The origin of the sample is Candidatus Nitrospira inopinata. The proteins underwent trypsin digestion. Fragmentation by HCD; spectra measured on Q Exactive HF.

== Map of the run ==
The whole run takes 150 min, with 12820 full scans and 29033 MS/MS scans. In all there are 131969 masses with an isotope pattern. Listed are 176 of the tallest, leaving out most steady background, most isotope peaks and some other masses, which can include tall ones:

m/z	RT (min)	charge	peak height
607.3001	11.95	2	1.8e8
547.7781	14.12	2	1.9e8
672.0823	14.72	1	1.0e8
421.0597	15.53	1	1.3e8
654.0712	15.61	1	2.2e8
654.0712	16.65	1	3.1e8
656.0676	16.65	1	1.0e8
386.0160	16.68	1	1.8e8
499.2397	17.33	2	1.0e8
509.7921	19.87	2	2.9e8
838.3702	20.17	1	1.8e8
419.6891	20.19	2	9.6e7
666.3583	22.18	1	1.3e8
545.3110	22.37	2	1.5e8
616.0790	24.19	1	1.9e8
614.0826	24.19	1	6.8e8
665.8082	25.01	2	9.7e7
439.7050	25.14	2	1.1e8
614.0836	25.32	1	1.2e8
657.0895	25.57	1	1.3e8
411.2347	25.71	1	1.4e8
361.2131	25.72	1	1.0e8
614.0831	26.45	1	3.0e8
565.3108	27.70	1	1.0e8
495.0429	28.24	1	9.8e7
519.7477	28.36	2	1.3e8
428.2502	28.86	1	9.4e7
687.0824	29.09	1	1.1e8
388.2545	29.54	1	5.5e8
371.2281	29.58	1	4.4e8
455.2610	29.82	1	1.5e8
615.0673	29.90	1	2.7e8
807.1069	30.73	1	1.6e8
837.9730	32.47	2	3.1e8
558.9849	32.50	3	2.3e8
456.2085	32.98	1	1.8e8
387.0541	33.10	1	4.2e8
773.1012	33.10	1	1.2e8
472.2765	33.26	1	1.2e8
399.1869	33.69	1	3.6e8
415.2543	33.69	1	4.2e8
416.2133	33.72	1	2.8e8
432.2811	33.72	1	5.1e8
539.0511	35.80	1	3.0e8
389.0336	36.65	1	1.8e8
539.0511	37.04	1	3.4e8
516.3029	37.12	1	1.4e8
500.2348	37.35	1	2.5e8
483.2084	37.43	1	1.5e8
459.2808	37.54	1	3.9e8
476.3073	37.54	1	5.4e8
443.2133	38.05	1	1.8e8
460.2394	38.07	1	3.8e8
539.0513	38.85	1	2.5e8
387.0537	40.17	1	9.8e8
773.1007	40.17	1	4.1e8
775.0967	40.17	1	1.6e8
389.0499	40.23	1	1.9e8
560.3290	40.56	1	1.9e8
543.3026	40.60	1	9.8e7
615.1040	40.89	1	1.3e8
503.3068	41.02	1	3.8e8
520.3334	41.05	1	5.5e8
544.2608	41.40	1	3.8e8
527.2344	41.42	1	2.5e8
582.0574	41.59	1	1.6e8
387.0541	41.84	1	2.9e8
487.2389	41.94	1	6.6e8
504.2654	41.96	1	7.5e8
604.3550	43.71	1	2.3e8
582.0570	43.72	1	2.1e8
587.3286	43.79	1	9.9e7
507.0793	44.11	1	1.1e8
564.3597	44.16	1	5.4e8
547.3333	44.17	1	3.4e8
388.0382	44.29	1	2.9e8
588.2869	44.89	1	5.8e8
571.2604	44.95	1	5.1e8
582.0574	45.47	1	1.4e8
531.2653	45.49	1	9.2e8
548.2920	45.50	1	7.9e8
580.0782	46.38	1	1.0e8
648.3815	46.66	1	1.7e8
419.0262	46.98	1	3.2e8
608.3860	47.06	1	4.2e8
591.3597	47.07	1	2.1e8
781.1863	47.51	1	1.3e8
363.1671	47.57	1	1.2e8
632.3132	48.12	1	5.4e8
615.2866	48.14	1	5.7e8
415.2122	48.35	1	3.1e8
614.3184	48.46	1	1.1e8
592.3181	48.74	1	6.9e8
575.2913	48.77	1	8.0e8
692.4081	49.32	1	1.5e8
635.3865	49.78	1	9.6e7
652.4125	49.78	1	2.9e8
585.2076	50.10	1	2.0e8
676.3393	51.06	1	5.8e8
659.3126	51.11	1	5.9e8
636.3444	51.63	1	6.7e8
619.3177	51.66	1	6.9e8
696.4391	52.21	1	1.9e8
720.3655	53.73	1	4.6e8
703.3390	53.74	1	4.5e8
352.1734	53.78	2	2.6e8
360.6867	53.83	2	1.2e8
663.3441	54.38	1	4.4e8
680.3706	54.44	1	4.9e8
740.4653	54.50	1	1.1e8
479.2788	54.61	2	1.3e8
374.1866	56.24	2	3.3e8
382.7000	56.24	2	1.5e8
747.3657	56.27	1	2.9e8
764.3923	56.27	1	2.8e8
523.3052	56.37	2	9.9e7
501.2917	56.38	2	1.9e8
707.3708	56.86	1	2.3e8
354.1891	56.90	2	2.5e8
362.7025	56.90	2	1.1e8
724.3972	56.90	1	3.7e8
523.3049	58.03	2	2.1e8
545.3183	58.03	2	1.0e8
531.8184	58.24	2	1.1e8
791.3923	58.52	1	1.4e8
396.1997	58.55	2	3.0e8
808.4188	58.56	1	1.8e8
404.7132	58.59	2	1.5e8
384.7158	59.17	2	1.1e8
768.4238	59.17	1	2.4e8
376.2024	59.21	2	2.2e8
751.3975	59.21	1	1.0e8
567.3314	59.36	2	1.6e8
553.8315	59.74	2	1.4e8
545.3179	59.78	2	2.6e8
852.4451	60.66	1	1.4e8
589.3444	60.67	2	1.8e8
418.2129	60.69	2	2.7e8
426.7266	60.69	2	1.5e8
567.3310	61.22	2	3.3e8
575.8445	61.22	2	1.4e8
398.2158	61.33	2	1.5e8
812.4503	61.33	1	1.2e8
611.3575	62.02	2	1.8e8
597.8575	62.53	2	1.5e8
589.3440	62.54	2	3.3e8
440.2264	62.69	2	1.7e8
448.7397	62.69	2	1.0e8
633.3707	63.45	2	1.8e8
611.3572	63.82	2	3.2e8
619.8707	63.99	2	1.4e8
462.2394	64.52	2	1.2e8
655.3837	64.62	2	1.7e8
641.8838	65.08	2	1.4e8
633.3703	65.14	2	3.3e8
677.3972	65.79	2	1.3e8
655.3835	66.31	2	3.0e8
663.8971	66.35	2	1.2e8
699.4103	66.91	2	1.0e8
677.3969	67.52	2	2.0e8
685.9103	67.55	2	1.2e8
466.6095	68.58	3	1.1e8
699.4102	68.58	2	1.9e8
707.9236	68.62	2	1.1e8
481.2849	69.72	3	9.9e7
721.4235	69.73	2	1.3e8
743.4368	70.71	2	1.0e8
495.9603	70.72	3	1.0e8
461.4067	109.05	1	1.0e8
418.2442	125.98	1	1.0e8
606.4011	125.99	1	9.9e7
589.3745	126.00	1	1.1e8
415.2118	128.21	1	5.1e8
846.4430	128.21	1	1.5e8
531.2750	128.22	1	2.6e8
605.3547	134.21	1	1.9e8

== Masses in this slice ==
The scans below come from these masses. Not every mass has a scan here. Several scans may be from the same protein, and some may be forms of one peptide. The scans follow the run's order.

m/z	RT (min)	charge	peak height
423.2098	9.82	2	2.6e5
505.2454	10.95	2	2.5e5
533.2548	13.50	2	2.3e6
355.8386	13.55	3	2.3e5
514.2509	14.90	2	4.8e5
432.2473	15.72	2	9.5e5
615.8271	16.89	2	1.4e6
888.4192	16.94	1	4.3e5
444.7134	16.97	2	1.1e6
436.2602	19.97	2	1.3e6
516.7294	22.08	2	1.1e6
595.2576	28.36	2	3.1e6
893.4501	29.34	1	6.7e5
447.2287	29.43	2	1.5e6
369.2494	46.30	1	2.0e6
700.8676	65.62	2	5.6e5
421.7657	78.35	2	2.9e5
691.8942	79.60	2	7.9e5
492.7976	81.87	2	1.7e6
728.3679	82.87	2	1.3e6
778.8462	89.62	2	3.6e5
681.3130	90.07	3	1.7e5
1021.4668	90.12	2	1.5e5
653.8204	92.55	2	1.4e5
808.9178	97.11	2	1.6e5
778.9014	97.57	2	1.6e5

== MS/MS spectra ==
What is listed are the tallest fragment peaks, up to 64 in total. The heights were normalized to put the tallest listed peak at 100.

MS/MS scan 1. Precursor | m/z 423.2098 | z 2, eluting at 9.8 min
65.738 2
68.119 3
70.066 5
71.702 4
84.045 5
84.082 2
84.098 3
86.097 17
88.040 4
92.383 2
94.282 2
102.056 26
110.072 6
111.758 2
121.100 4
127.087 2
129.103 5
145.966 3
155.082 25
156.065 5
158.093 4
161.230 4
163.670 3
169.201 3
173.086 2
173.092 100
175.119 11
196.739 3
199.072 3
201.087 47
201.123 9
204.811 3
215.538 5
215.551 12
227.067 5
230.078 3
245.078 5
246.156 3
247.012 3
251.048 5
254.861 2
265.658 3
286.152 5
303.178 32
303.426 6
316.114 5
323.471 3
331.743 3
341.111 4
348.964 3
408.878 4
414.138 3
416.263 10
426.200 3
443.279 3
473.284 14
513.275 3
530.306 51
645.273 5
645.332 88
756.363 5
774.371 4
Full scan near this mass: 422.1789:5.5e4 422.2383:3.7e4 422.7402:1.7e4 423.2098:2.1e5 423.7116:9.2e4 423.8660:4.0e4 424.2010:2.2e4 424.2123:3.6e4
Fragment annotation: 175.119 = y1, 246.156 = y2, 303.178 = y3, 416.263 = y4, 473.284 = y5, 530.306 = y6, 265.658 = y6++, 645.332 = y7, 774.371 = y8, 201.087 = b2, 316.114 = b3, 158.093 = y1-NH3, 286.152 = y3-NH3, 513.275 = y6-NH3, 756.363 = y8-H2O, 173.092 = a2, 227.067 = ED-H2O internal, 230.078 = DGG internal, 245.078 = ED internal, 84.045 = E-H2O immonium, 86.097 = L/I immonium, 88.040 = D immonium, 102.056 = E immonium
Peptide call: AEDGGIGAR
Estimated confidence: very strong

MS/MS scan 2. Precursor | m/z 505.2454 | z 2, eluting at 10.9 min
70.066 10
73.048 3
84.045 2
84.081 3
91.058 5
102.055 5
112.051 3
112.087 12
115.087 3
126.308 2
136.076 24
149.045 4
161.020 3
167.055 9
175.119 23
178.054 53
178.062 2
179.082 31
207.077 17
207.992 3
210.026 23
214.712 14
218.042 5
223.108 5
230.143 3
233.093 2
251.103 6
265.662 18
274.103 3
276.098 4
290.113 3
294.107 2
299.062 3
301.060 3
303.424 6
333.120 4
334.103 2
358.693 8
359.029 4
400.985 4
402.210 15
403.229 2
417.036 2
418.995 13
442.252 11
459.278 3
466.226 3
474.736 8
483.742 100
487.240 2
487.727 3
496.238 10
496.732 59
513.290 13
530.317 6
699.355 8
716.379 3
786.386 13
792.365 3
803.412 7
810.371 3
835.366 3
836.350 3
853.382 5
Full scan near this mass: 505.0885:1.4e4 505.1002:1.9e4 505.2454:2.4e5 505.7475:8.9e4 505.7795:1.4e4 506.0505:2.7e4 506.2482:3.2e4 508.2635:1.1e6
Fragment annotation: 175.119 = y1, 459.278 = y4, 230.143 = y4++, 530.317 = y5, 265.662 = y5++, 716.379 = y7, 358.693 = y7++, 803.412 = y8, 402.210 = y8++, 207.077 = b1, 294.107 = b2, 835.366 = b8, 442.252 = y4-NH3, 513.290 = y5-NH3, 699.355 = y7-NH3, 786.386 = y8-NH3, 276.098 = b2-H2O, 333.120 = b3-H2O, 179.082 = a1, 496.238 = p-H2O++, 496.732 = p-NH3++, 274.103 = SGE internal, 84.045 = E-H2O immonium, 102.055 = E immonium, 112.087 = R-NH3 immonium, 136.076 = Y immonium
Peptide call: [Carbamyl]-YSGEAGARR
Estimated confidence: strong

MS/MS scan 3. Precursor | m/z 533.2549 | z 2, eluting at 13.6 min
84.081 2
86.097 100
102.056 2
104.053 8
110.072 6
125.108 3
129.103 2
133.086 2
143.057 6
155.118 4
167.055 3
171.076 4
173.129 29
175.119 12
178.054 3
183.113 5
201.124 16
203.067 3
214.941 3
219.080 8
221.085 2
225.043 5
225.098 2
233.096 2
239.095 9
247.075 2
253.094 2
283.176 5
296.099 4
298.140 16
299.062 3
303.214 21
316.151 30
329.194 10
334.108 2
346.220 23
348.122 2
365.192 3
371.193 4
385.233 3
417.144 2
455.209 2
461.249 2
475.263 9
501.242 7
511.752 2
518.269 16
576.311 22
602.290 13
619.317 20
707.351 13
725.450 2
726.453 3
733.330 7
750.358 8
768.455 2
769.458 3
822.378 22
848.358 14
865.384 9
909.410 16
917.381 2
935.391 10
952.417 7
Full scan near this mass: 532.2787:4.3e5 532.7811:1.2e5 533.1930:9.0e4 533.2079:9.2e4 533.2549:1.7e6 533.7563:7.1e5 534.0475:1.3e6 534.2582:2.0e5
Fragment annotation: 175.119 = y1, 346.220 = y2, 461.249 = y3, 518.269 = y4, 619.317 = y5, 750.358 = y6, 865.384 = y7, 952.417 = y8, 201.124 = b2, 316.151 = b3, 329.194 = y2-NH3, 501.242 = y4-NH3, 602.290 = y5-NH3, 733.330 = y6-NH3, 848.358 = y7-NH3, 935.391 = y8-NH3, 183.113 = b2-H2O, 298.140 = b3-H2O, 173.129 = a2, 203.067 = SD internal, 219.080 = DM-CO internal, 233.096 = MT internal, 247.075 = DM internal, 334.108 = SDM internal, 348.122 = DMT internal, 86.097 = L/I immonium, 104.053 = M immonium
Peptide call: LSDMTGDK[Carbamyl]R
Estimated confidence: strong

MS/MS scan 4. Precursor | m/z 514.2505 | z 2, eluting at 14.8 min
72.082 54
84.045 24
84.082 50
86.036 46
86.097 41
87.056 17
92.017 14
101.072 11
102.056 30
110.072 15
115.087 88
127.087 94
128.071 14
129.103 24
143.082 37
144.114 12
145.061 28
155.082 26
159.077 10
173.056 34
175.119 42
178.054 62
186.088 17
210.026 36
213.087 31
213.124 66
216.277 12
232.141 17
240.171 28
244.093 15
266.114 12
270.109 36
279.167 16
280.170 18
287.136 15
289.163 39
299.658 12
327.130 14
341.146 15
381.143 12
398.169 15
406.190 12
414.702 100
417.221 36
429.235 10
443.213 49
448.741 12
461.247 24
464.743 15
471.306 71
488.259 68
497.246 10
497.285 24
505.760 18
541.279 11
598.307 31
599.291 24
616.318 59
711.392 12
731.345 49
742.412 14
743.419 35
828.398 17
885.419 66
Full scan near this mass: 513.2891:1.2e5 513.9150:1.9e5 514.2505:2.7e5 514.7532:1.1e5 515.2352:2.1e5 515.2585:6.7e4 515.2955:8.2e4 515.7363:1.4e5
Fragment annotation: 175.119 = y1, 232.141 = y2, 289.163 = y3, 417.221 = y4, 488.259 = y5, 616.318 = y6, 731.345 = y7, 828.398 = y8, 414.702 = y8++, 885.419 = y9, 443.213 = y9++, 143.082 = b1, 599.291 = y6-NH3, 406.190 = y8-NH3++, 115.087 = a1, 270.109 = GPD internal, 341.146 = PDQ internal, 398.169 = GPDQ internal, 72.082 = V immonium, 84.045 = Q-NH3 immonium, 101.072 = Q immonium
Peptide call: [Carbamyl]-VGPDQAQGGR
Estimated confidence: strong

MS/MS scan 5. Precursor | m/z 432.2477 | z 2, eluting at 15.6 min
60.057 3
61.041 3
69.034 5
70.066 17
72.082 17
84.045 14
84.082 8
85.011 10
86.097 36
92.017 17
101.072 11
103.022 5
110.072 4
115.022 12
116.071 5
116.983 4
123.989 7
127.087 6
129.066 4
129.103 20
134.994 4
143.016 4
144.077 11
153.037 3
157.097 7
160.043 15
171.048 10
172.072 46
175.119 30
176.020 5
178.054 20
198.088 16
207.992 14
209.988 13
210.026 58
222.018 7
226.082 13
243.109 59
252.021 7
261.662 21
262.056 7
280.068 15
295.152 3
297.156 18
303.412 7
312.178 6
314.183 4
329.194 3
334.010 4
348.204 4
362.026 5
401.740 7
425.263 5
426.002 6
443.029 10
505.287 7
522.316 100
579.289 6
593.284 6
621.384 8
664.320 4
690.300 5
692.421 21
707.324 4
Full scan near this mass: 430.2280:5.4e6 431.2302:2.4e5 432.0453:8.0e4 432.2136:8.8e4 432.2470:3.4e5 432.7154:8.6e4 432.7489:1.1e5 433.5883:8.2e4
Fragment annotation: 175.119 = y1, 312.178 = y2, 425.263 = y3, 522.316 = y4, 261.662 = y4++, 621.384 = y5, 692.421 = y6, 172.072 = b1, 243.109 = b2, 295.152 = y2-NH3, 505.287 = y4-NH3, 226.082 = b2-NH3, 144.077 = a1, 314.183 = a3, 348.204 = PLH internal, 70.066 = P immonium, 72.082 = V immonium, 84.045 = Q-NH3 immonium, 86.097 = L/I immonium, 101.072 = Q immonium, 110.072 = H immonium
Peptide call: [Carbamyl]-QAVPLHR
Estimated confidence: strong

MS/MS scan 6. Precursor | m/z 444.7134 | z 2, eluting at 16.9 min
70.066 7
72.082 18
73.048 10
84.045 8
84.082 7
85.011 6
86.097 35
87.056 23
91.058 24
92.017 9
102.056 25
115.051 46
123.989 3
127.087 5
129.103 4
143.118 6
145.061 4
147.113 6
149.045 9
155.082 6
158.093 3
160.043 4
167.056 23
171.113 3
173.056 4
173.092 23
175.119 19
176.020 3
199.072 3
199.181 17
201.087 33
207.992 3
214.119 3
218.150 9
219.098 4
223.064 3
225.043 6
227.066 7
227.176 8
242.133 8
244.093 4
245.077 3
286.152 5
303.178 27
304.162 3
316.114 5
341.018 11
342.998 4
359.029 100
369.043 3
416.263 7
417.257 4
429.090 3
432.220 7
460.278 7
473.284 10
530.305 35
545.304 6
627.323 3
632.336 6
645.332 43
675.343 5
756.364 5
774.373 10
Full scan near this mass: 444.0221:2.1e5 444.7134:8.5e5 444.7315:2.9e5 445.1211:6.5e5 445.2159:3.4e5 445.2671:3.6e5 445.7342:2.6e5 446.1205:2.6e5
Against scan 1, the neutral mass is about 43.01 Da heavier. The peaks in common include scan 1's y1, y3, y4, y5, y6, y7 and y8. Moved by the same mass: that scan's b2 to 244.093.
Fragment annotation: 175.119 = y1, 303.178 = y3, 416.263 = y4, 473.284 = y5, 530.305 = y6, 645.332 = y7, 774.373 = y8, 115.051 = b1, 244.093 = b2, 158.093 = y1-NH3, 286.152 = y3-NH3, 627.323 = y7-H2O, 756.364 = y8-H2O, 87.056 = a1, 84.045 = E-H2O immonium, 86.097 = L/I immonium, 102.056 = E immonium
Peptide call: [Carbamyl]-AEDGGIGAR
Estimated confidence: strong

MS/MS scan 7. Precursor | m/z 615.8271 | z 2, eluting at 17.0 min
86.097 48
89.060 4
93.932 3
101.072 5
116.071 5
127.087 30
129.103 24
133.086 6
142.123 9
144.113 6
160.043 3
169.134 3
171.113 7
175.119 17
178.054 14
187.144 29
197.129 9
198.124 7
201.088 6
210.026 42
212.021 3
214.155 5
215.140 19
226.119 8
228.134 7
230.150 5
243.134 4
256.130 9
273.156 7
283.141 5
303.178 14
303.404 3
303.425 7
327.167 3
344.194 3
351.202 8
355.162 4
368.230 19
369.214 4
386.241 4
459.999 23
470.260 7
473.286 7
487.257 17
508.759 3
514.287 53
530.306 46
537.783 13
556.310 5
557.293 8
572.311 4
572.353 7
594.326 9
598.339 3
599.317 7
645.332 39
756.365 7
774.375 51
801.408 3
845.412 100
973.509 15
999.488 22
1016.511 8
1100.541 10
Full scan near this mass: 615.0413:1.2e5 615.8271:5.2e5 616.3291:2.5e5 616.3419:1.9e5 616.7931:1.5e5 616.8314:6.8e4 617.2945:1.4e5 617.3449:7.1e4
Against scan 6, this peptide measures about 342.23 Da heavier. The peaks in common include that scan's y1, y3, y5, y6, y7 and y8.
Fragment annotation: 175.119 = y1, 303.178 = y3, 473.286 = y5, 530.306 = y6, 645.332 = y7, 774.375 = y8, 845.412 = y9, 1016.511 = y10, 508.759 = y10++, 215.140 = b2, 386.241 = b3, 756.365 = y8-H2O, 999.488 = y10-NH3, 1100.541 = y11-NH3, 197.129 = b2-H2O, 368.230 = b3-H2O, 369.214 = b3-NH3, 187.144 = a2, 171.113 = GI internal, 201.088 = AE internal, 228.134 = GGI internal, 273.156 = TK[Carbamyl] internal, 344.194 = TK[Carbamyl]A internal, 86.097 = L/I immonium
Peptide call: ITK[Carbamyl]AEDGGIGAR
Estimated confidence: strong

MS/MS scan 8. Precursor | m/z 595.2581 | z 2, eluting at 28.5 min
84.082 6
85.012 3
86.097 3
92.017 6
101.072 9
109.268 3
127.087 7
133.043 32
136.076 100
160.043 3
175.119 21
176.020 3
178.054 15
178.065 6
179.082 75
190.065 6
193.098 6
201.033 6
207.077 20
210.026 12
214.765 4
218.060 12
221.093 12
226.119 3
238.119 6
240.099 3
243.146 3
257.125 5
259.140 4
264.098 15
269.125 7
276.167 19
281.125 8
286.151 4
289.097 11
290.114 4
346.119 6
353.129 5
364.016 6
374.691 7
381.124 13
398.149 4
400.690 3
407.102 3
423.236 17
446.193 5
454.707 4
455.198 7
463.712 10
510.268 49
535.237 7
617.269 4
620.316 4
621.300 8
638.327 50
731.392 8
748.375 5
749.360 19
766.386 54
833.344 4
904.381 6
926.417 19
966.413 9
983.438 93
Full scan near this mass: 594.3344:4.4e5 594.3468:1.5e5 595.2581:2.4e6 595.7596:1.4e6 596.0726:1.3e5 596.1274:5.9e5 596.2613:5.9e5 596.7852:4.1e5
Fragment annotation: 175.119 = y1, 276.167 = y2, 423.236 = y3, 510.268 = y4, 638.327 = y5, 766.386 = y6, 926.417 = y7, 463.712 = y7++, 983.438 = y8, 207.077 = b1, 264.098 = b2, 259.140 = y2-NH3, 620.316 = y5-H2O, 621.300 = y5-NH3, 748.375 = y6-H2O, 749.360 = y6-NH3, 374.691 = y6-H2O++, 454.707 = y7-H2O++, 455.198 = y7-NH3++, 966.413 = y8-NH3, 179.082 = a1, 190.065 = GC[Carbamidomethyl]-CO internal, 218.060 = GC[Carbamidomethyl] internal, 257.125 = QQ internal, 289.097 = C[Carbamidomethyl]Q internal, 346.119 = GC[Carbamidomethyl]Q internal, 101.072 = Q immonium, 133.043 = C(cam) immonium, 136.076 = Y immonium
Peptide call: [Carbamyl]-YGC[Carbamidomethyl]QQSFTR
Estimated confidence: strong

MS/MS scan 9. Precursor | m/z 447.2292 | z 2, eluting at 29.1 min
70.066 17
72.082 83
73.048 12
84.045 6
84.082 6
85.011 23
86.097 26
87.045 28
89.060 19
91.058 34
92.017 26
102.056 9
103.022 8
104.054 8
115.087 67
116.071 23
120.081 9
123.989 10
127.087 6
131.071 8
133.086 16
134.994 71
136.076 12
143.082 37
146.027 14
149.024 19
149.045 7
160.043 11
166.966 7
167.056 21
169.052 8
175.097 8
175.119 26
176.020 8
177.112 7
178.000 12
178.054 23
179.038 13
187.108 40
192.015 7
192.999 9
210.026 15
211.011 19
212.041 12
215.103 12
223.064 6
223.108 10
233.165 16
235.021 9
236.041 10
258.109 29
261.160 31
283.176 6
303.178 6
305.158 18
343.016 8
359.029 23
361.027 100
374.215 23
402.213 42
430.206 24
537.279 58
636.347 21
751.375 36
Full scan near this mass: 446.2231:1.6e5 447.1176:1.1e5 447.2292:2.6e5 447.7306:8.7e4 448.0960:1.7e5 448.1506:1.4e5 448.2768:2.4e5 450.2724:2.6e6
Fragment annotation: 175.119 = y1, 303.178 = y2, 374.215 = y3, 537.279 = y4, 636.347 = y5, 751.375 = y6, 143.082 = b1, 258.109 = b2, 115.087 = a1, 72.082 = V immonium, 84.045 = Q-NH3 immonium, 136.076 = Y immonium
Peptide call: [Carbamyl]-VDVYAQR
Estimated confidence: strong

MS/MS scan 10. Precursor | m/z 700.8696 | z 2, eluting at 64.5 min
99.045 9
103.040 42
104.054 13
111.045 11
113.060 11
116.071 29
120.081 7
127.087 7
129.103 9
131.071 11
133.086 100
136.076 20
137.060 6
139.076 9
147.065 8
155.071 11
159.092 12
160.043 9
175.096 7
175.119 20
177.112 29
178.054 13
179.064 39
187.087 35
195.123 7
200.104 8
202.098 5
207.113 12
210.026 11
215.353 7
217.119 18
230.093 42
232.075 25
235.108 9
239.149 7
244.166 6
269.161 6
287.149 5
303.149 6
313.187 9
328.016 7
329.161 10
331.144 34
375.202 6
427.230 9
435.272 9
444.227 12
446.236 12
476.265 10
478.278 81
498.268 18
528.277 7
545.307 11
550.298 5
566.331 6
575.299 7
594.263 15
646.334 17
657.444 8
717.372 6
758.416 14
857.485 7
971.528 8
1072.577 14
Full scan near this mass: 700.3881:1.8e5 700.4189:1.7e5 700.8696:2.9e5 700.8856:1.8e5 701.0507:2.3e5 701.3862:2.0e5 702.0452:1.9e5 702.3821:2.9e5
Fragment annotation: 446.236 = y4, 545.307 = y5, 758.416 = y7, 857.485 = y8, 971.528 = y9, 1072.577 = y10, 230.093 = b1, 329.161 = b2, 129.103 = y1-H2O, 528.277 = y5-NH3, 202.098 = a1, 159.092 = W immonium
Peptide call: [Carbamyl]-WVTNVNVVNNAK
Estimated confidence: weak

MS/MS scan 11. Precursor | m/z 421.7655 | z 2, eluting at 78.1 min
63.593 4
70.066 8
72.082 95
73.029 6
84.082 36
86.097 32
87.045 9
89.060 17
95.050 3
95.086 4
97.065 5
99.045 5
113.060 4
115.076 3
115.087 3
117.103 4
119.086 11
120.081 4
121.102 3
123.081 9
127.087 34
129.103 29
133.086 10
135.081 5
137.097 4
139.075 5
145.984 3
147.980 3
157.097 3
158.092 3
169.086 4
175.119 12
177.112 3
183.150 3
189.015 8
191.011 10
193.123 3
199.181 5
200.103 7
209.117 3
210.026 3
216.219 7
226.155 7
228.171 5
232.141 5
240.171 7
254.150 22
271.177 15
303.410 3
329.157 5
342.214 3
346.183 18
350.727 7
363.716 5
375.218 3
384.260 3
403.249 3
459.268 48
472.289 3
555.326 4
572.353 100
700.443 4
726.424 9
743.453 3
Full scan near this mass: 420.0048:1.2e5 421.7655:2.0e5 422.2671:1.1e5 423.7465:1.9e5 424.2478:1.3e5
Fragment annotation: 175.119 = y1, 232.141 = y2, 346.183 = y3, 459.268 = y4, 572.353 = y5, 743.453 = y6, 271.177 = b2, 384.260 = b3, 158.092 = y1-NH3, 329.157 = y3-NH3, 555.326 = y5-NH3, 726.424 = y6-NH3, 363.716 = y6-NH3++, 254.150 = b2-NH3, 240.171 = b4-H2O++, 72.082 = V immonium, 86.097 = L/I immonium
Peptide call: VK[Carbamyl]LLNGR
Estimated confidence: weak
Runners-up: [Carbamyl]-VKLLNGR (very weak)
The fragments leave the site open.

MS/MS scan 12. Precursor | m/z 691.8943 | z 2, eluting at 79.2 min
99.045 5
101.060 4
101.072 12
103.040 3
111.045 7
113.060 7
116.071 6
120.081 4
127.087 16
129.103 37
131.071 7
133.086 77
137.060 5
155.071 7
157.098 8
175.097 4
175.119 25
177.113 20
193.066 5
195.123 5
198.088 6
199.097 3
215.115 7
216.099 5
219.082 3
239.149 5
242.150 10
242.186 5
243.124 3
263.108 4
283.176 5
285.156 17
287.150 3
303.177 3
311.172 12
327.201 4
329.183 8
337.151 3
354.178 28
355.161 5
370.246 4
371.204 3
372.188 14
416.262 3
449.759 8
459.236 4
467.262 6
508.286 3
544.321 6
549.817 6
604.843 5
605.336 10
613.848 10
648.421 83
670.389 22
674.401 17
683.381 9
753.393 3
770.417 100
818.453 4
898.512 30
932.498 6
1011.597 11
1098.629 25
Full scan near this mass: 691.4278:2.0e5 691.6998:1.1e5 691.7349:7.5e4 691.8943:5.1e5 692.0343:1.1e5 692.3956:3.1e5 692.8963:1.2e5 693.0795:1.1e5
Fragment annotation: 175.119 = y1, 303.177 = y2, 416.262 = y3, 544.321 = y4, 770.417 = y6, 898.512 = y7, 449.759 = y7++, 1011.597 = y8, 1098.629 = y9, 549.817 = y9++, 613.848 = y10++, 157.098 = b1, 285.156 = b2, 372.188 = b3, 604.843 = b10++, 753.393 = y6-NH3, 605.336 = y10-NH3++, 354.178 = b3-H2O, 355.161 = b3-NH3, 467.262 = b4-H2O, 129.103 = a1, 683.381 = p-NH3++, 198.088 = QS-H2O internal, 216.099 = QS internal, 242.150 = QI internal, 242.186 = LK internal, 311.172 = QSL-H2O internal, 329.183 = QSL internal, 101.072 = Q immonium
Peptide call: [Carbamyl]-IQSLKPEQIQR
Estimated confidence: strong

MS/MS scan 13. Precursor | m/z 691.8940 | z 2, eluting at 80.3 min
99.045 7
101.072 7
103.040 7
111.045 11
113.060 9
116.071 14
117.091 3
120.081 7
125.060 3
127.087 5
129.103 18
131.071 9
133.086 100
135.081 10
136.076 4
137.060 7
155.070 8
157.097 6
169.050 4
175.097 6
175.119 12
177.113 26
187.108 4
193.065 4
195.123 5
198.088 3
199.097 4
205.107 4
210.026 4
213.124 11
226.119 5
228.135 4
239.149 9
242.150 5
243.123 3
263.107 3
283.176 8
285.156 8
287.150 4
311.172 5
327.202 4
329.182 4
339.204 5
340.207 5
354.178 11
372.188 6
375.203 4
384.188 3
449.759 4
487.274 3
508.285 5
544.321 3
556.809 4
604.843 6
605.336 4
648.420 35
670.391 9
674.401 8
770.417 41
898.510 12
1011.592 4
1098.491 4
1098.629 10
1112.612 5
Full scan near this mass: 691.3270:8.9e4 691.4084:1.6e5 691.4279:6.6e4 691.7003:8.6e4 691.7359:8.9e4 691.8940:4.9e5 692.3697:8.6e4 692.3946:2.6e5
The same precursor as scan 12. The peaks in common include that scan's b3, y1, y4, y6, y7, y7++, y8 and y9.
Fragment annotation: 175.119 = y1, 544.321 = y4, 770.417 = y6, 898.510 = y7, 449.759 = y7++, 1011.592 = y8, 1098.629 = y9, 157.097 = b1, 285.156 = b2, 372.188 = b3, 605.336 = y10-NH3++, 354.178 = b3-H2O, 129.103 = a1, 311.172 = QSL-H2O internal, 329.182 = QSL internal, 101.072 = Q immonium
Peptide call: [Carbamyl]-IQSLKPEQIQR
Estimated confidence: strong

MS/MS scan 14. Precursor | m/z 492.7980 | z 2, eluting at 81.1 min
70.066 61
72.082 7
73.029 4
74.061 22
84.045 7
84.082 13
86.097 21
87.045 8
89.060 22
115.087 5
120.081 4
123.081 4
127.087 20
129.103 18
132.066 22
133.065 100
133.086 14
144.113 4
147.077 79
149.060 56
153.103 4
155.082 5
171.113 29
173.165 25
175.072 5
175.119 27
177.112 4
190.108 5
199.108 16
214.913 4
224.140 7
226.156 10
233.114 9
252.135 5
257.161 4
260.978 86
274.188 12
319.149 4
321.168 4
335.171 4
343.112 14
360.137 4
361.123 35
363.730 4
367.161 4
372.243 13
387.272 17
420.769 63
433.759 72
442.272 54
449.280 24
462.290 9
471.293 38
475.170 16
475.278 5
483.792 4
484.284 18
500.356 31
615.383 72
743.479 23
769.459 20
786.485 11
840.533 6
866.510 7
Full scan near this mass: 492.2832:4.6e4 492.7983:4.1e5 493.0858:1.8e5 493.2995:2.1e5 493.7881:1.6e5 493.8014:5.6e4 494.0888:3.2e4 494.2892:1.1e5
Fragment annotation: 175.119 = y1, 274.188 = y2, 387.272 = y3, 500.356 = y4, 615.383 = y5, 786.485 = y6, 442.272 = y7++, 199.108 = b2, 257.161 = y2-NH3, 769.459 = y6-NH3, 866.510 = y7-NH3, 433.759 = y7-NH3++, 74.061 = a1, 171.113 = a2, 483.792 = p-H2O++, 484.284 = p-NH3++, 70.066 = P immonium, 72.082 = V immonium, 86.097 = L/I immonium
Peptide call: TPK[Carbamyl]DLIVR
Estimated confidence: moderate
Runners-up: [Carbamyl]-TPKDLIVR (very weak)
The fragments leave the site open.

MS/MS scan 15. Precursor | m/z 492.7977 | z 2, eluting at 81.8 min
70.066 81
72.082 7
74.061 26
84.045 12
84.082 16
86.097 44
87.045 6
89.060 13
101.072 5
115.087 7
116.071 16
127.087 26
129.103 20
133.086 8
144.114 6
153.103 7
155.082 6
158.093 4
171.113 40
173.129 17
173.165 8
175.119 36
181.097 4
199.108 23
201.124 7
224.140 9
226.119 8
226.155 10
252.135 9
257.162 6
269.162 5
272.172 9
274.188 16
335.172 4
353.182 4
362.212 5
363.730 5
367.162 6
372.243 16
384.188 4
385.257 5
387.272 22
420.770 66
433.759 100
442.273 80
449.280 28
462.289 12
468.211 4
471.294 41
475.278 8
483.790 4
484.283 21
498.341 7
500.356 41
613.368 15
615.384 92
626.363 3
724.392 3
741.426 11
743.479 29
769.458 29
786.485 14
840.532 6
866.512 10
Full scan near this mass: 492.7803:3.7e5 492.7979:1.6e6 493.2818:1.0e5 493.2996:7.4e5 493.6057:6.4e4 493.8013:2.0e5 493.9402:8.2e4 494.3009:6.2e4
Fragment annotation: 175.119 = y1, 274.188 = y2, 387.272 = y3, 500.356 = y4, 615.384 = y5, 786.485 = y6, 442.273 = y7++, 199.108 = b2, 158.093 = y1-NH3, 257.162 = y2-NH3, 769.458 = y6-NH3, 866.512 = y7-NH3, 433.759 = y7-NH3++, 181.097 = b2-H2O, 353.182 = b3-NH3, 468.211 = b4-NH3, 74.061 = a1, 171.113 = a2, 483.790 = p-H2O++, 484.283 = p-NH3++, 269.162 = PK[Carbamyl] internal, 384.188 = PK[Carbamyl]D internal, 70.066 = P immonium, 72.082 = V immonium, 86.097 = L/I immonium
Peptide call: TPK[Carbamyl]DLIVR
Estimated confidence: moderate
Runners-up: [Carbamyl]-TPKDLIVR (very weak)
The fragments leave the site open.

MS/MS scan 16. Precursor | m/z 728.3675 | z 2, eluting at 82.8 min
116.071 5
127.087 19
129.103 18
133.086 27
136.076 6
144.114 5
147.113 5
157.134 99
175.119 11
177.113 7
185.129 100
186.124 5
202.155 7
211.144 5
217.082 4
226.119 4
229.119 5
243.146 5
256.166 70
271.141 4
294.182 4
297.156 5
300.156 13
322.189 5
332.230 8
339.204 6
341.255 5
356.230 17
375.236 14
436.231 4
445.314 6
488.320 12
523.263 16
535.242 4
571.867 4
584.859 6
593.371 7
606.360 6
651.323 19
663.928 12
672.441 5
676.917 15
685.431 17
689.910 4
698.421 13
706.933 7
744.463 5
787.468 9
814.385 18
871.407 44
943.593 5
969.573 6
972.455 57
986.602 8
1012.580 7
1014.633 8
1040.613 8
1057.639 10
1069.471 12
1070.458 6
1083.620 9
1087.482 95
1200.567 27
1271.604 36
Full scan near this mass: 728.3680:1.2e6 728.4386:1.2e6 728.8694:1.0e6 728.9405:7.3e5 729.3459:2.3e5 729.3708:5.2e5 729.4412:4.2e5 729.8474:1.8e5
Fragment annotation: 175.119 = y1, 322.189 = y2, 436.231 = y3, 523.263 = y4, 651.323 = y5, 814.385 = y6, 871.407 = y7, 972.455 = y8, 1087.482 = y9, 1200.567 = y10, 1271.604 = y11, 185.129 = b2, 256.166 = b3, 1069.471 = y9-H2O, 1070.458 = y9-NH3, 535.242 = y9-H2O++, 157.134 = a2, 217.082 = DT internal, 229.119 = ID internal, 300.156 = AID internal, 136.076 = Y immonium
Peptide call: AIAIDTGYQSNFR
Estimated confidence: very strong

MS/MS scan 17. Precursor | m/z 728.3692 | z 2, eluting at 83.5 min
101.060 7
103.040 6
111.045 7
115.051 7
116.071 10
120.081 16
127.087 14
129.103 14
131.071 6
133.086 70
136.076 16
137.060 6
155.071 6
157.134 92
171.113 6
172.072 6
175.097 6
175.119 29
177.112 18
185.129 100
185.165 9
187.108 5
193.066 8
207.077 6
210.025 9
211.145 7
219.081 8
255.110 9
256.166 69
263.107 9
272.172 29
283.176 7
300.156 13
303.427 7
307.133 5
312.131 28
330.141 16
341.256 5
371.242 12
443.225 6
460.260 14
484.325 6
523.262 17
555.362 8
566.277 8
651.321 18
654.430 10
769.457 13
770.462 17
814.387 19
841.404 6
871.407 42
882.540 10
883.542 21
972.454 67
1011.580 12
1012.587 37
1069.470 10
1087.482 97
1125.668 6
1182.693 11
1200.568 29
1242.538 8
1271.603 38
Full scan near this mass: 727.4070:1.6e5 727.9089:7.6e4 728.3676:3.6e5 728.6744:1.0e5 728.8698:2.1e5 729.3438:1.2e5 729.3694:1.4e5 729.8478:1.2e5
Same precursor as scan 16. Recurring here: scan 16's y4, y5, y6, y7, y8, y9, y10 and y11.
Fragment annotation: 175.119 = y1, 523.262 = y4, 651.321 = y5, 814.387 = y6, 871.407 = y7, 972.454 = y8, 1087.482 = y9, 1200.568 = y10, 1271.603 = y11, 185.129 = b2, 256.166 = b3, 1069.470 = y9-H2O, 157.134 = a2, 300.156 = AID internal, 312.131 = QSN-H2O internal, 330.141 = QSN internal, 120.081 = F immonium, 136.076 = Y immonium
Peptide call: AIAIDTGYQSNFR
Estimated confidence: very strong

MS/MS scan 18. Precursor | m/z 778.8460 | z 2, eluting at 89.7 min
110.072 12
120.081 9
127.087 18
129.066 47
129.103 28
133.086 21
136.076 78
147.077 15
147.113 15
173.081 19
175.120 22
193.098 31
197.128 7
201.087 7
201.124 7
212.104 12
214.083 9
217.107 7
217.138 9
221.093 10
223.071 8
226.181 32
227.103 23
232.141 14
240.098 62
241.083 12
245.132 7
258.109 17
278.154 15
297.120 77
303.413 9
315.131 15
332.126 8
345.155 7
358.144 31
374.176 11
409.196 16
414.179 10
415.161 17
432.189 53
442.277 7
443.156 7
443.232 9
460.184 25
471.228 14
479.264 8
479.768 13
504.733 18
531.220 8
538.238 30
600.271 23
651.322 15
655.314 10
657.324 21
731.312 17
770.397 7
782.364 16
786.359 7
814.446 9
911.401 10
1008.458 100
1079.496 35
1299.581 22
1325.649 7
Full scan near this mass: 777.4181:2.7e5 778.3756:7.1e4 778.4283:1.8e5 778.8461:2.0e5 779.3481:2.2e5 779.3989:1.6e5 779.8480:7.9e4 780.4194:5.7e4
Fragment annotation: 147.113 = y1, 278.154 = y2, 409.196 = y3, 538.238 = y4, 651.322 = y5, 782.364 = y6, 911.401 = y7, 1008.458 = y8, 504.733 = y8++, 1079.496 = y9, 1299.581 = y11, 258.109 = b2, 315.131 = b3, 129.103 = y1-H2O, 240.098 = b2-H2O, 241.083 = b2-NH3, 297.120 = b3-H2O, 460.184 = b4-H2O, 531.220 = b5-H2O, 193.098 = GY-CO internal, 217.138 = MI-CO internal, 221.093 = GY internal, 227.103 = PE internal, 245.132 = MI internal, 358.144 = PEM internal, 374.176 = EMI internal, 471.228 = PEMI internal, 600.271 = PEMIE internal, 731.312 = PEMIEM internal, 136.076 = Y immonium
Peptide call: EQGYAPEMIEMMK
Estimated confidence: very strong

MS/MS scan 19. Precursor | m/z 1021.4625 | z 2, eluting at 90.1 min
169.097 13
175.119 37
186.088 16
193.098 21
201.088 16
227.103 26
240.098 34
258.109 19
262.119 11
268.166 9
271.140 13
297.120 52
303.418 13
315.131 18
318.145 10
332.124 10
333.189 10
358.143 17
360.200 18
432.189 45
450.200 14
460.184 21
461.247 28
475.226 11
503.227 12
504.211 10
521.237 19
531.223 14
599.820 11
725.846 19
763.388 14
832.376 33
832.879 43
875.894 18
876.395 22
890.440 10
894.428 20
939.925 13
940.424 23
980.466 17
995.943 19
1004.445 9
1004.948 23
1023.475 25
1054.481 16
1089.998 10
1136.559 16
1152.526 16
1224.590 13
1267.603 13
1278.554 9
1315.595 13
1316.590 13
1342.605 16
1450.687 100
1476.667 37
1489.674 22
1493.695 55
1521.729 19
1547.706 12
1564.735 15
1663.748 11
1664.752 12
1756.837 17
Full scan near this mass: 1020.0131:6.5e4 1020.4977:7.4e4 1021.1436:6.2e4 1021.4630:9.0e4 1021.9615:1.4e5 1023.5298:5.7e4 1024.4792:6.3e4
Against scan 18, the neutral mass is about 485.23 Da heavier. Recurring here: that scan's b2 and b3. Shifted by that mass: that scan's y2 to 763.388 (y7 here), y3 to 894.428 (y8 here), y4 to 1023.475 (y9 here), y5 to 1136.559 (y10 here), y6 to 1267.603 (y11 here).
Fragment annotation: 175.119 = y1, 333.189 = y3, 461.247 = y5, 763.388 = y7, 894.428 = y8, 1023.475 = y9, 1136.559 = y10, 1267.603 = y11, 1493.695 = y13, 1564.735 = y14, 258.109 = b2, 315.131 = b3, 1476.667 = y13-NH3, 1547.706 = y14-NH3, 240.098 = b2-H2O, 297.120 = b3-H2O, 460.184 = b4-H2O, 531.223 = b5-H2O, 186.088 = GAG internal, 358.143 = PEM internal
Peptide call: EQGYAPEMIEMMK[Carbamyl]GAGTR
Estimated confidence: strong

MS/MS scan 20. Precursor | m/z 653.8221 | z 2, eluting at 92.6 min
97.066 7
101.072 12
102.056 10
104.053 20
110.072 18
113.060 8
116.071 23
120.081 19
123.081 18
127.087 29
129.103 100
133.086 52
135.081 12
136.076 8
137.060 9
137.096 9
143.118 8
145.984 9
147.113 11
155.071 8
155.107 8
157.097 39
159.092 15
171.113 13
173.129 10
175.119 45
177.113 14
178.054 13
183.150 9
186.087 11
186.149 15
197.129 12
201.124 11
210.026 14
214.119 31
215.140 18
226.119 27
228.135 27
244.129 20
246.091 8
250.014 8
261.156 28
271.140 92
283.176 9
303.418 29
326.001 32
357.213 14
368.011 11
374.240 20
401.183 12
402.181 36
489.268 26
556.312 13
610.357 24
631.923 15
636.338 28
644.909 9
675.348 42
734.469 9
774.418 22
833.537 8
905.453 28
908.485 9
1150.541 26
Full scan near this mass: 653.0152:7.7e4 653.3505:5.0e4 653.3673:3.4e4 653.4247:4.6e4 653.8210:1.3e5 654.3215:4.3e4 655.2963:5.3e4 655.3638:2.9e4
Fragment annotation: 147.113 = y1, 261.156 = y2, 374.240 = y3, 489.268 = y4, 675.348 = y5, 774.418 = y6, 905.453 = y7, 1150.541 = y10, 157.097 = b1, 214.119 = b2, 271.140 = b3, 402.181 = b4, 244.129 = y2-NH3, 357.213 = y3-NH3, 129.103 = a1, 228.135 = LN internal, 246.091 = GGM internal, 401.183 = VWD internal, 104.053 = M immonium, 159.092 = W immonium
Peptide call: [Carbamyl]-LGGMMVWDLNK
Estimated confidence: strong

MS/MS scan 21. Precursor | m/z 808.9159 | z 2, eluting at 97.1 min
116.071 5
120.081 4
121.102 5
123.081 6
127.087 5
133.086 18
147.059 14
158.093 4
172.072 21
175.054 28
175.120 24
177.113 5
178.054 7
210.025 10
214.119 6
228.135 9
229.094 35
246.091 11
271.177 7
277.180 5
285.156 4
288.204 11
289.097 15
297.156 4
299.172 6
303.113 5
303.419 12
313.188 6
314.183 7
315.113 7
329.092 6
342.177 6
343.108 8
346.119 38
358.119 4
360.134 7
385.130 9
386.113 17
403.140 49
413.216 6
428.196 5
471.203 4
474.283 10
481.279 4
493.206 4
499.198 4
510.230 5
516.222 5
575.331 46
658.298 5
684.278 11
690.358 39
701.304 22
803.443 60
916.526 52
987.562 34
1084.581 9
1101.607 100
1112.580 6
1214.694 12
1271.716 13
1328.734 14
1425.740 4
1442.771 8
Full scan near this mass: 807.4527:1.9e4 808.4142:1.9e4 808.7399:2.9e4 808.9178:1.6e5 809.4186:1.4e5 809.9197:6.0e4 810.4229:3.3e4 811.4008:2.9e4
Fragment annotation: 175.120 = y1, 288.204 = y2, 474.283 = y3, 575.331 = y4, 690.358 = y5, 803.443 = y6, 916.526 = y7, 987.562 = y8, 1101.607 = y9, 1214.694 = y10, 1271.716 = y11, 1328.734 = y12, 1442.771 = y13, 175.054 = b1, 289.097 = b2, 346.119 = b3, 403.140 = b4, 516.222 = b5, 701.304 = b7, 158.093 = y1-NH3, 271.177 = y2-NH3, 1084.581 = y9-NH3, 1425.740 = y13-NH3, 329.092 = b3-NH3, 385.130 = b4-H2O, 386.113 = b4-NH3, 499.198 = b5-NH3, 684.278 = b7-NH3, 147.059 = a1, 172.072 = NG internal, 228.135 = IN internal, 229.094 = NGG internal, 285.156 = GIN internal, 299.172 = INA internal, 342.177 = NGGI internal
Peptide call: [Carbamyl]-MNGGINALLDTWIR
Estimated confidence: strong

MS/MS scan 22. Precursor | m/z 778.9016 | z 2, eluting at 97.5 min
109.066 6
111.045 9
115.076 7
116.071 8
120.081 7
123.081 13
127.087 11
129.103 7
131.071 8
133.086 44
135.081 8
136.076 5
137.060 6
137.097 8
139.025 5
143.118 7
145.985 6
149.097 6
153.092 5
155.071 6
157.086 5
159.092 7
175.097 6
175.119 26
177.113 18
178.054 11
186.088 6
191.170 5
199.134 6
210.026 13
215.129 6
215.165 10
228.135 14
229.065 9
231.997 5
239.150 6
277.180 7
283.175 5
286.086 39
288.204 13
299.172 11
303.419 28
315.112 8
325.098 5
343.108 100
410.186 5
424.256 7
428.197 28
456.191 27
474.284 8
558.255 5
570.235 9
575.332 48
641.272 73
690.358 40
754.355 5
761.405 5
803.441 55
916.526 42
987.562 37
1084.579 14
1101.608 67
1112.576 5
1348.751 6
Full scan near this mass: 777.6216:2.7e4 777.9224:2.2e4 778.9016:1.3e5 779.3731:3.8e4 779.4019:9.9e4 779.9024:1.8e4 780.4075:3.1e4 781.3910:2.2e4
Relative to scan 21, the neutral mass is about 60.03 Da lighter. The peaks in common include scan 21's y2, y3, y4, y5, y6, y7, y8 and y9. Shifted by that mass: that scan's b2 to 229.065, b3 to 286.086, b4 to 343.108, b5 to 456.191, b7 to 641.272.
Fragment annotation: 175.119 = y1, 288.204 = y2, 474.284 = y3, 575.332 = y4, 690.358 = y5, 803.441 = y6, 916.526 = y7, 987.562 = y8, 1101.608 = y9, 229.065 = b2, 286.086 = b3, 343.108 = b4, 456.191 = b5, 570.235 = b6, 641.272 = b7, 754.355 = b8, 1084.579 = y9-NH3, 325.098 = b4-H2O, 315.112 = a4, 428.197 = a5, 186.088 = NA internal, 228.135 = IN internal, 299.172 = INA internal, 159.092 = W immonium
Peptide call: MN[Ammonia-loss]GGINALLDTWIR
Estimated confidence: moderate

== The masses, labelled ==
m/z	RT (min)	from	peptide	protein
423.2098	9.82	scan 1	AEDGGIGAR	nxrA
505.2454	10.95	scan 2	[Carbamyl]-YSGEAGARR	nxrA
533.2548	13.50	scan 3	LSDMTGDK[Carbamyl]R	nxrA
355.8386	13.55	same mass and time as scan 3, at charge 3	LSDMTGDK[Carbamyl]R	nxrA
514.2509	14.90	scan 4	[Carbamyl]-VGPDQAQGGR	nxrA
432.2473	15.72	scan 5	[Carbamyl]-QAVPLHR	nxrA
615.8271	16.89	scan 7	ITK[Carbamyl]AEDGGIGAR	nxrA
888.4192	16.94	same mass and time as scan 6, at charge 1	[Carbamyl]-AEDGGIGAR	nxrA
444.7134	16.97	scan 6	[Carbamyl]-AEDGGIGAR	nxrA
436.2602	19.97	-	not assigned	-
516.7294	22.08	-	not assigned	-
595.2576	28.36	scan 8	[Carbamyl]-YGC[Carbamidomethyl]QQSFTR	nxrA
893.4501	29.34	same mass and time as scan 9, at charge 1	[Carbamyl]-VDVYAQR	nxrA
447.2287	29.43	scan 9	[Carbamyl]-VDVYAQR	nxrA
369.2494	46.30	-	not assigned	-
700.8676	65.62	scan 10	[Carbamyl]-WVTNVNVVNNAK (only a guess)	nxrA, if the peptide is right
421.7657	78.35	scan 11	VK[Carbamyl]LLNGR (site uncertain)	nxrA
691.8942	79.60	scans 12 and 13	[Carbamyl]-IQSLKPEQIQR	nxrA
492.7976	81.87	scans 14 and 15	TPK[Carbamyl]DLIVR (site uncertain)	nxrA
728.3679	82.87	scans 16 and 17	AIAIDTGYQSNFR	nxrA
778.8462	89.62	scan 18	EQGYAPEMIEMMK	nxrA
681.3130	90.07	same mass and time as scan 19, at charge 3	EQGYAPEMIEMMK[Carbamyl]GAGTR	nxrA
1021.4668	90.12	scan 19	EQGYAPEMIEMMK[Carbamyl]GAGTR	nxrA
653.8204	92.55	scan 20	[Carbamyl]-LGGMMVWDLNK	nxrA
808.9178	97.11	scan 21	[Carbamyl]-MNGGINALLDTWIR	nxrA
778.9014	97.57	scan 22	MN[Ammonia-loss]GGINALLDTWIR (uncertain)	nxrA, if the peptide is right

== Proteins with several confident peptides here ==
- Scans 1, 2, 3, 4, 5, 6, 7, 8, 9, 11, 12, 13, 14, 15, 16, 17, 18, 19, 20 and 21: 16 peptides of Nitrite oxidoreductase, alpha subunit (nxrA, A0A0S4KRS1, Candidatus Nitrospira). These scans cover residues 192-200, 203-220, 242-255, 257-266, 418-439, 441-447, 469-475, 504-511, 745-753, 766-772, 1037-1058 and 1102-1113 of its 1145 residues. Scans 10 and 22 may belong here too.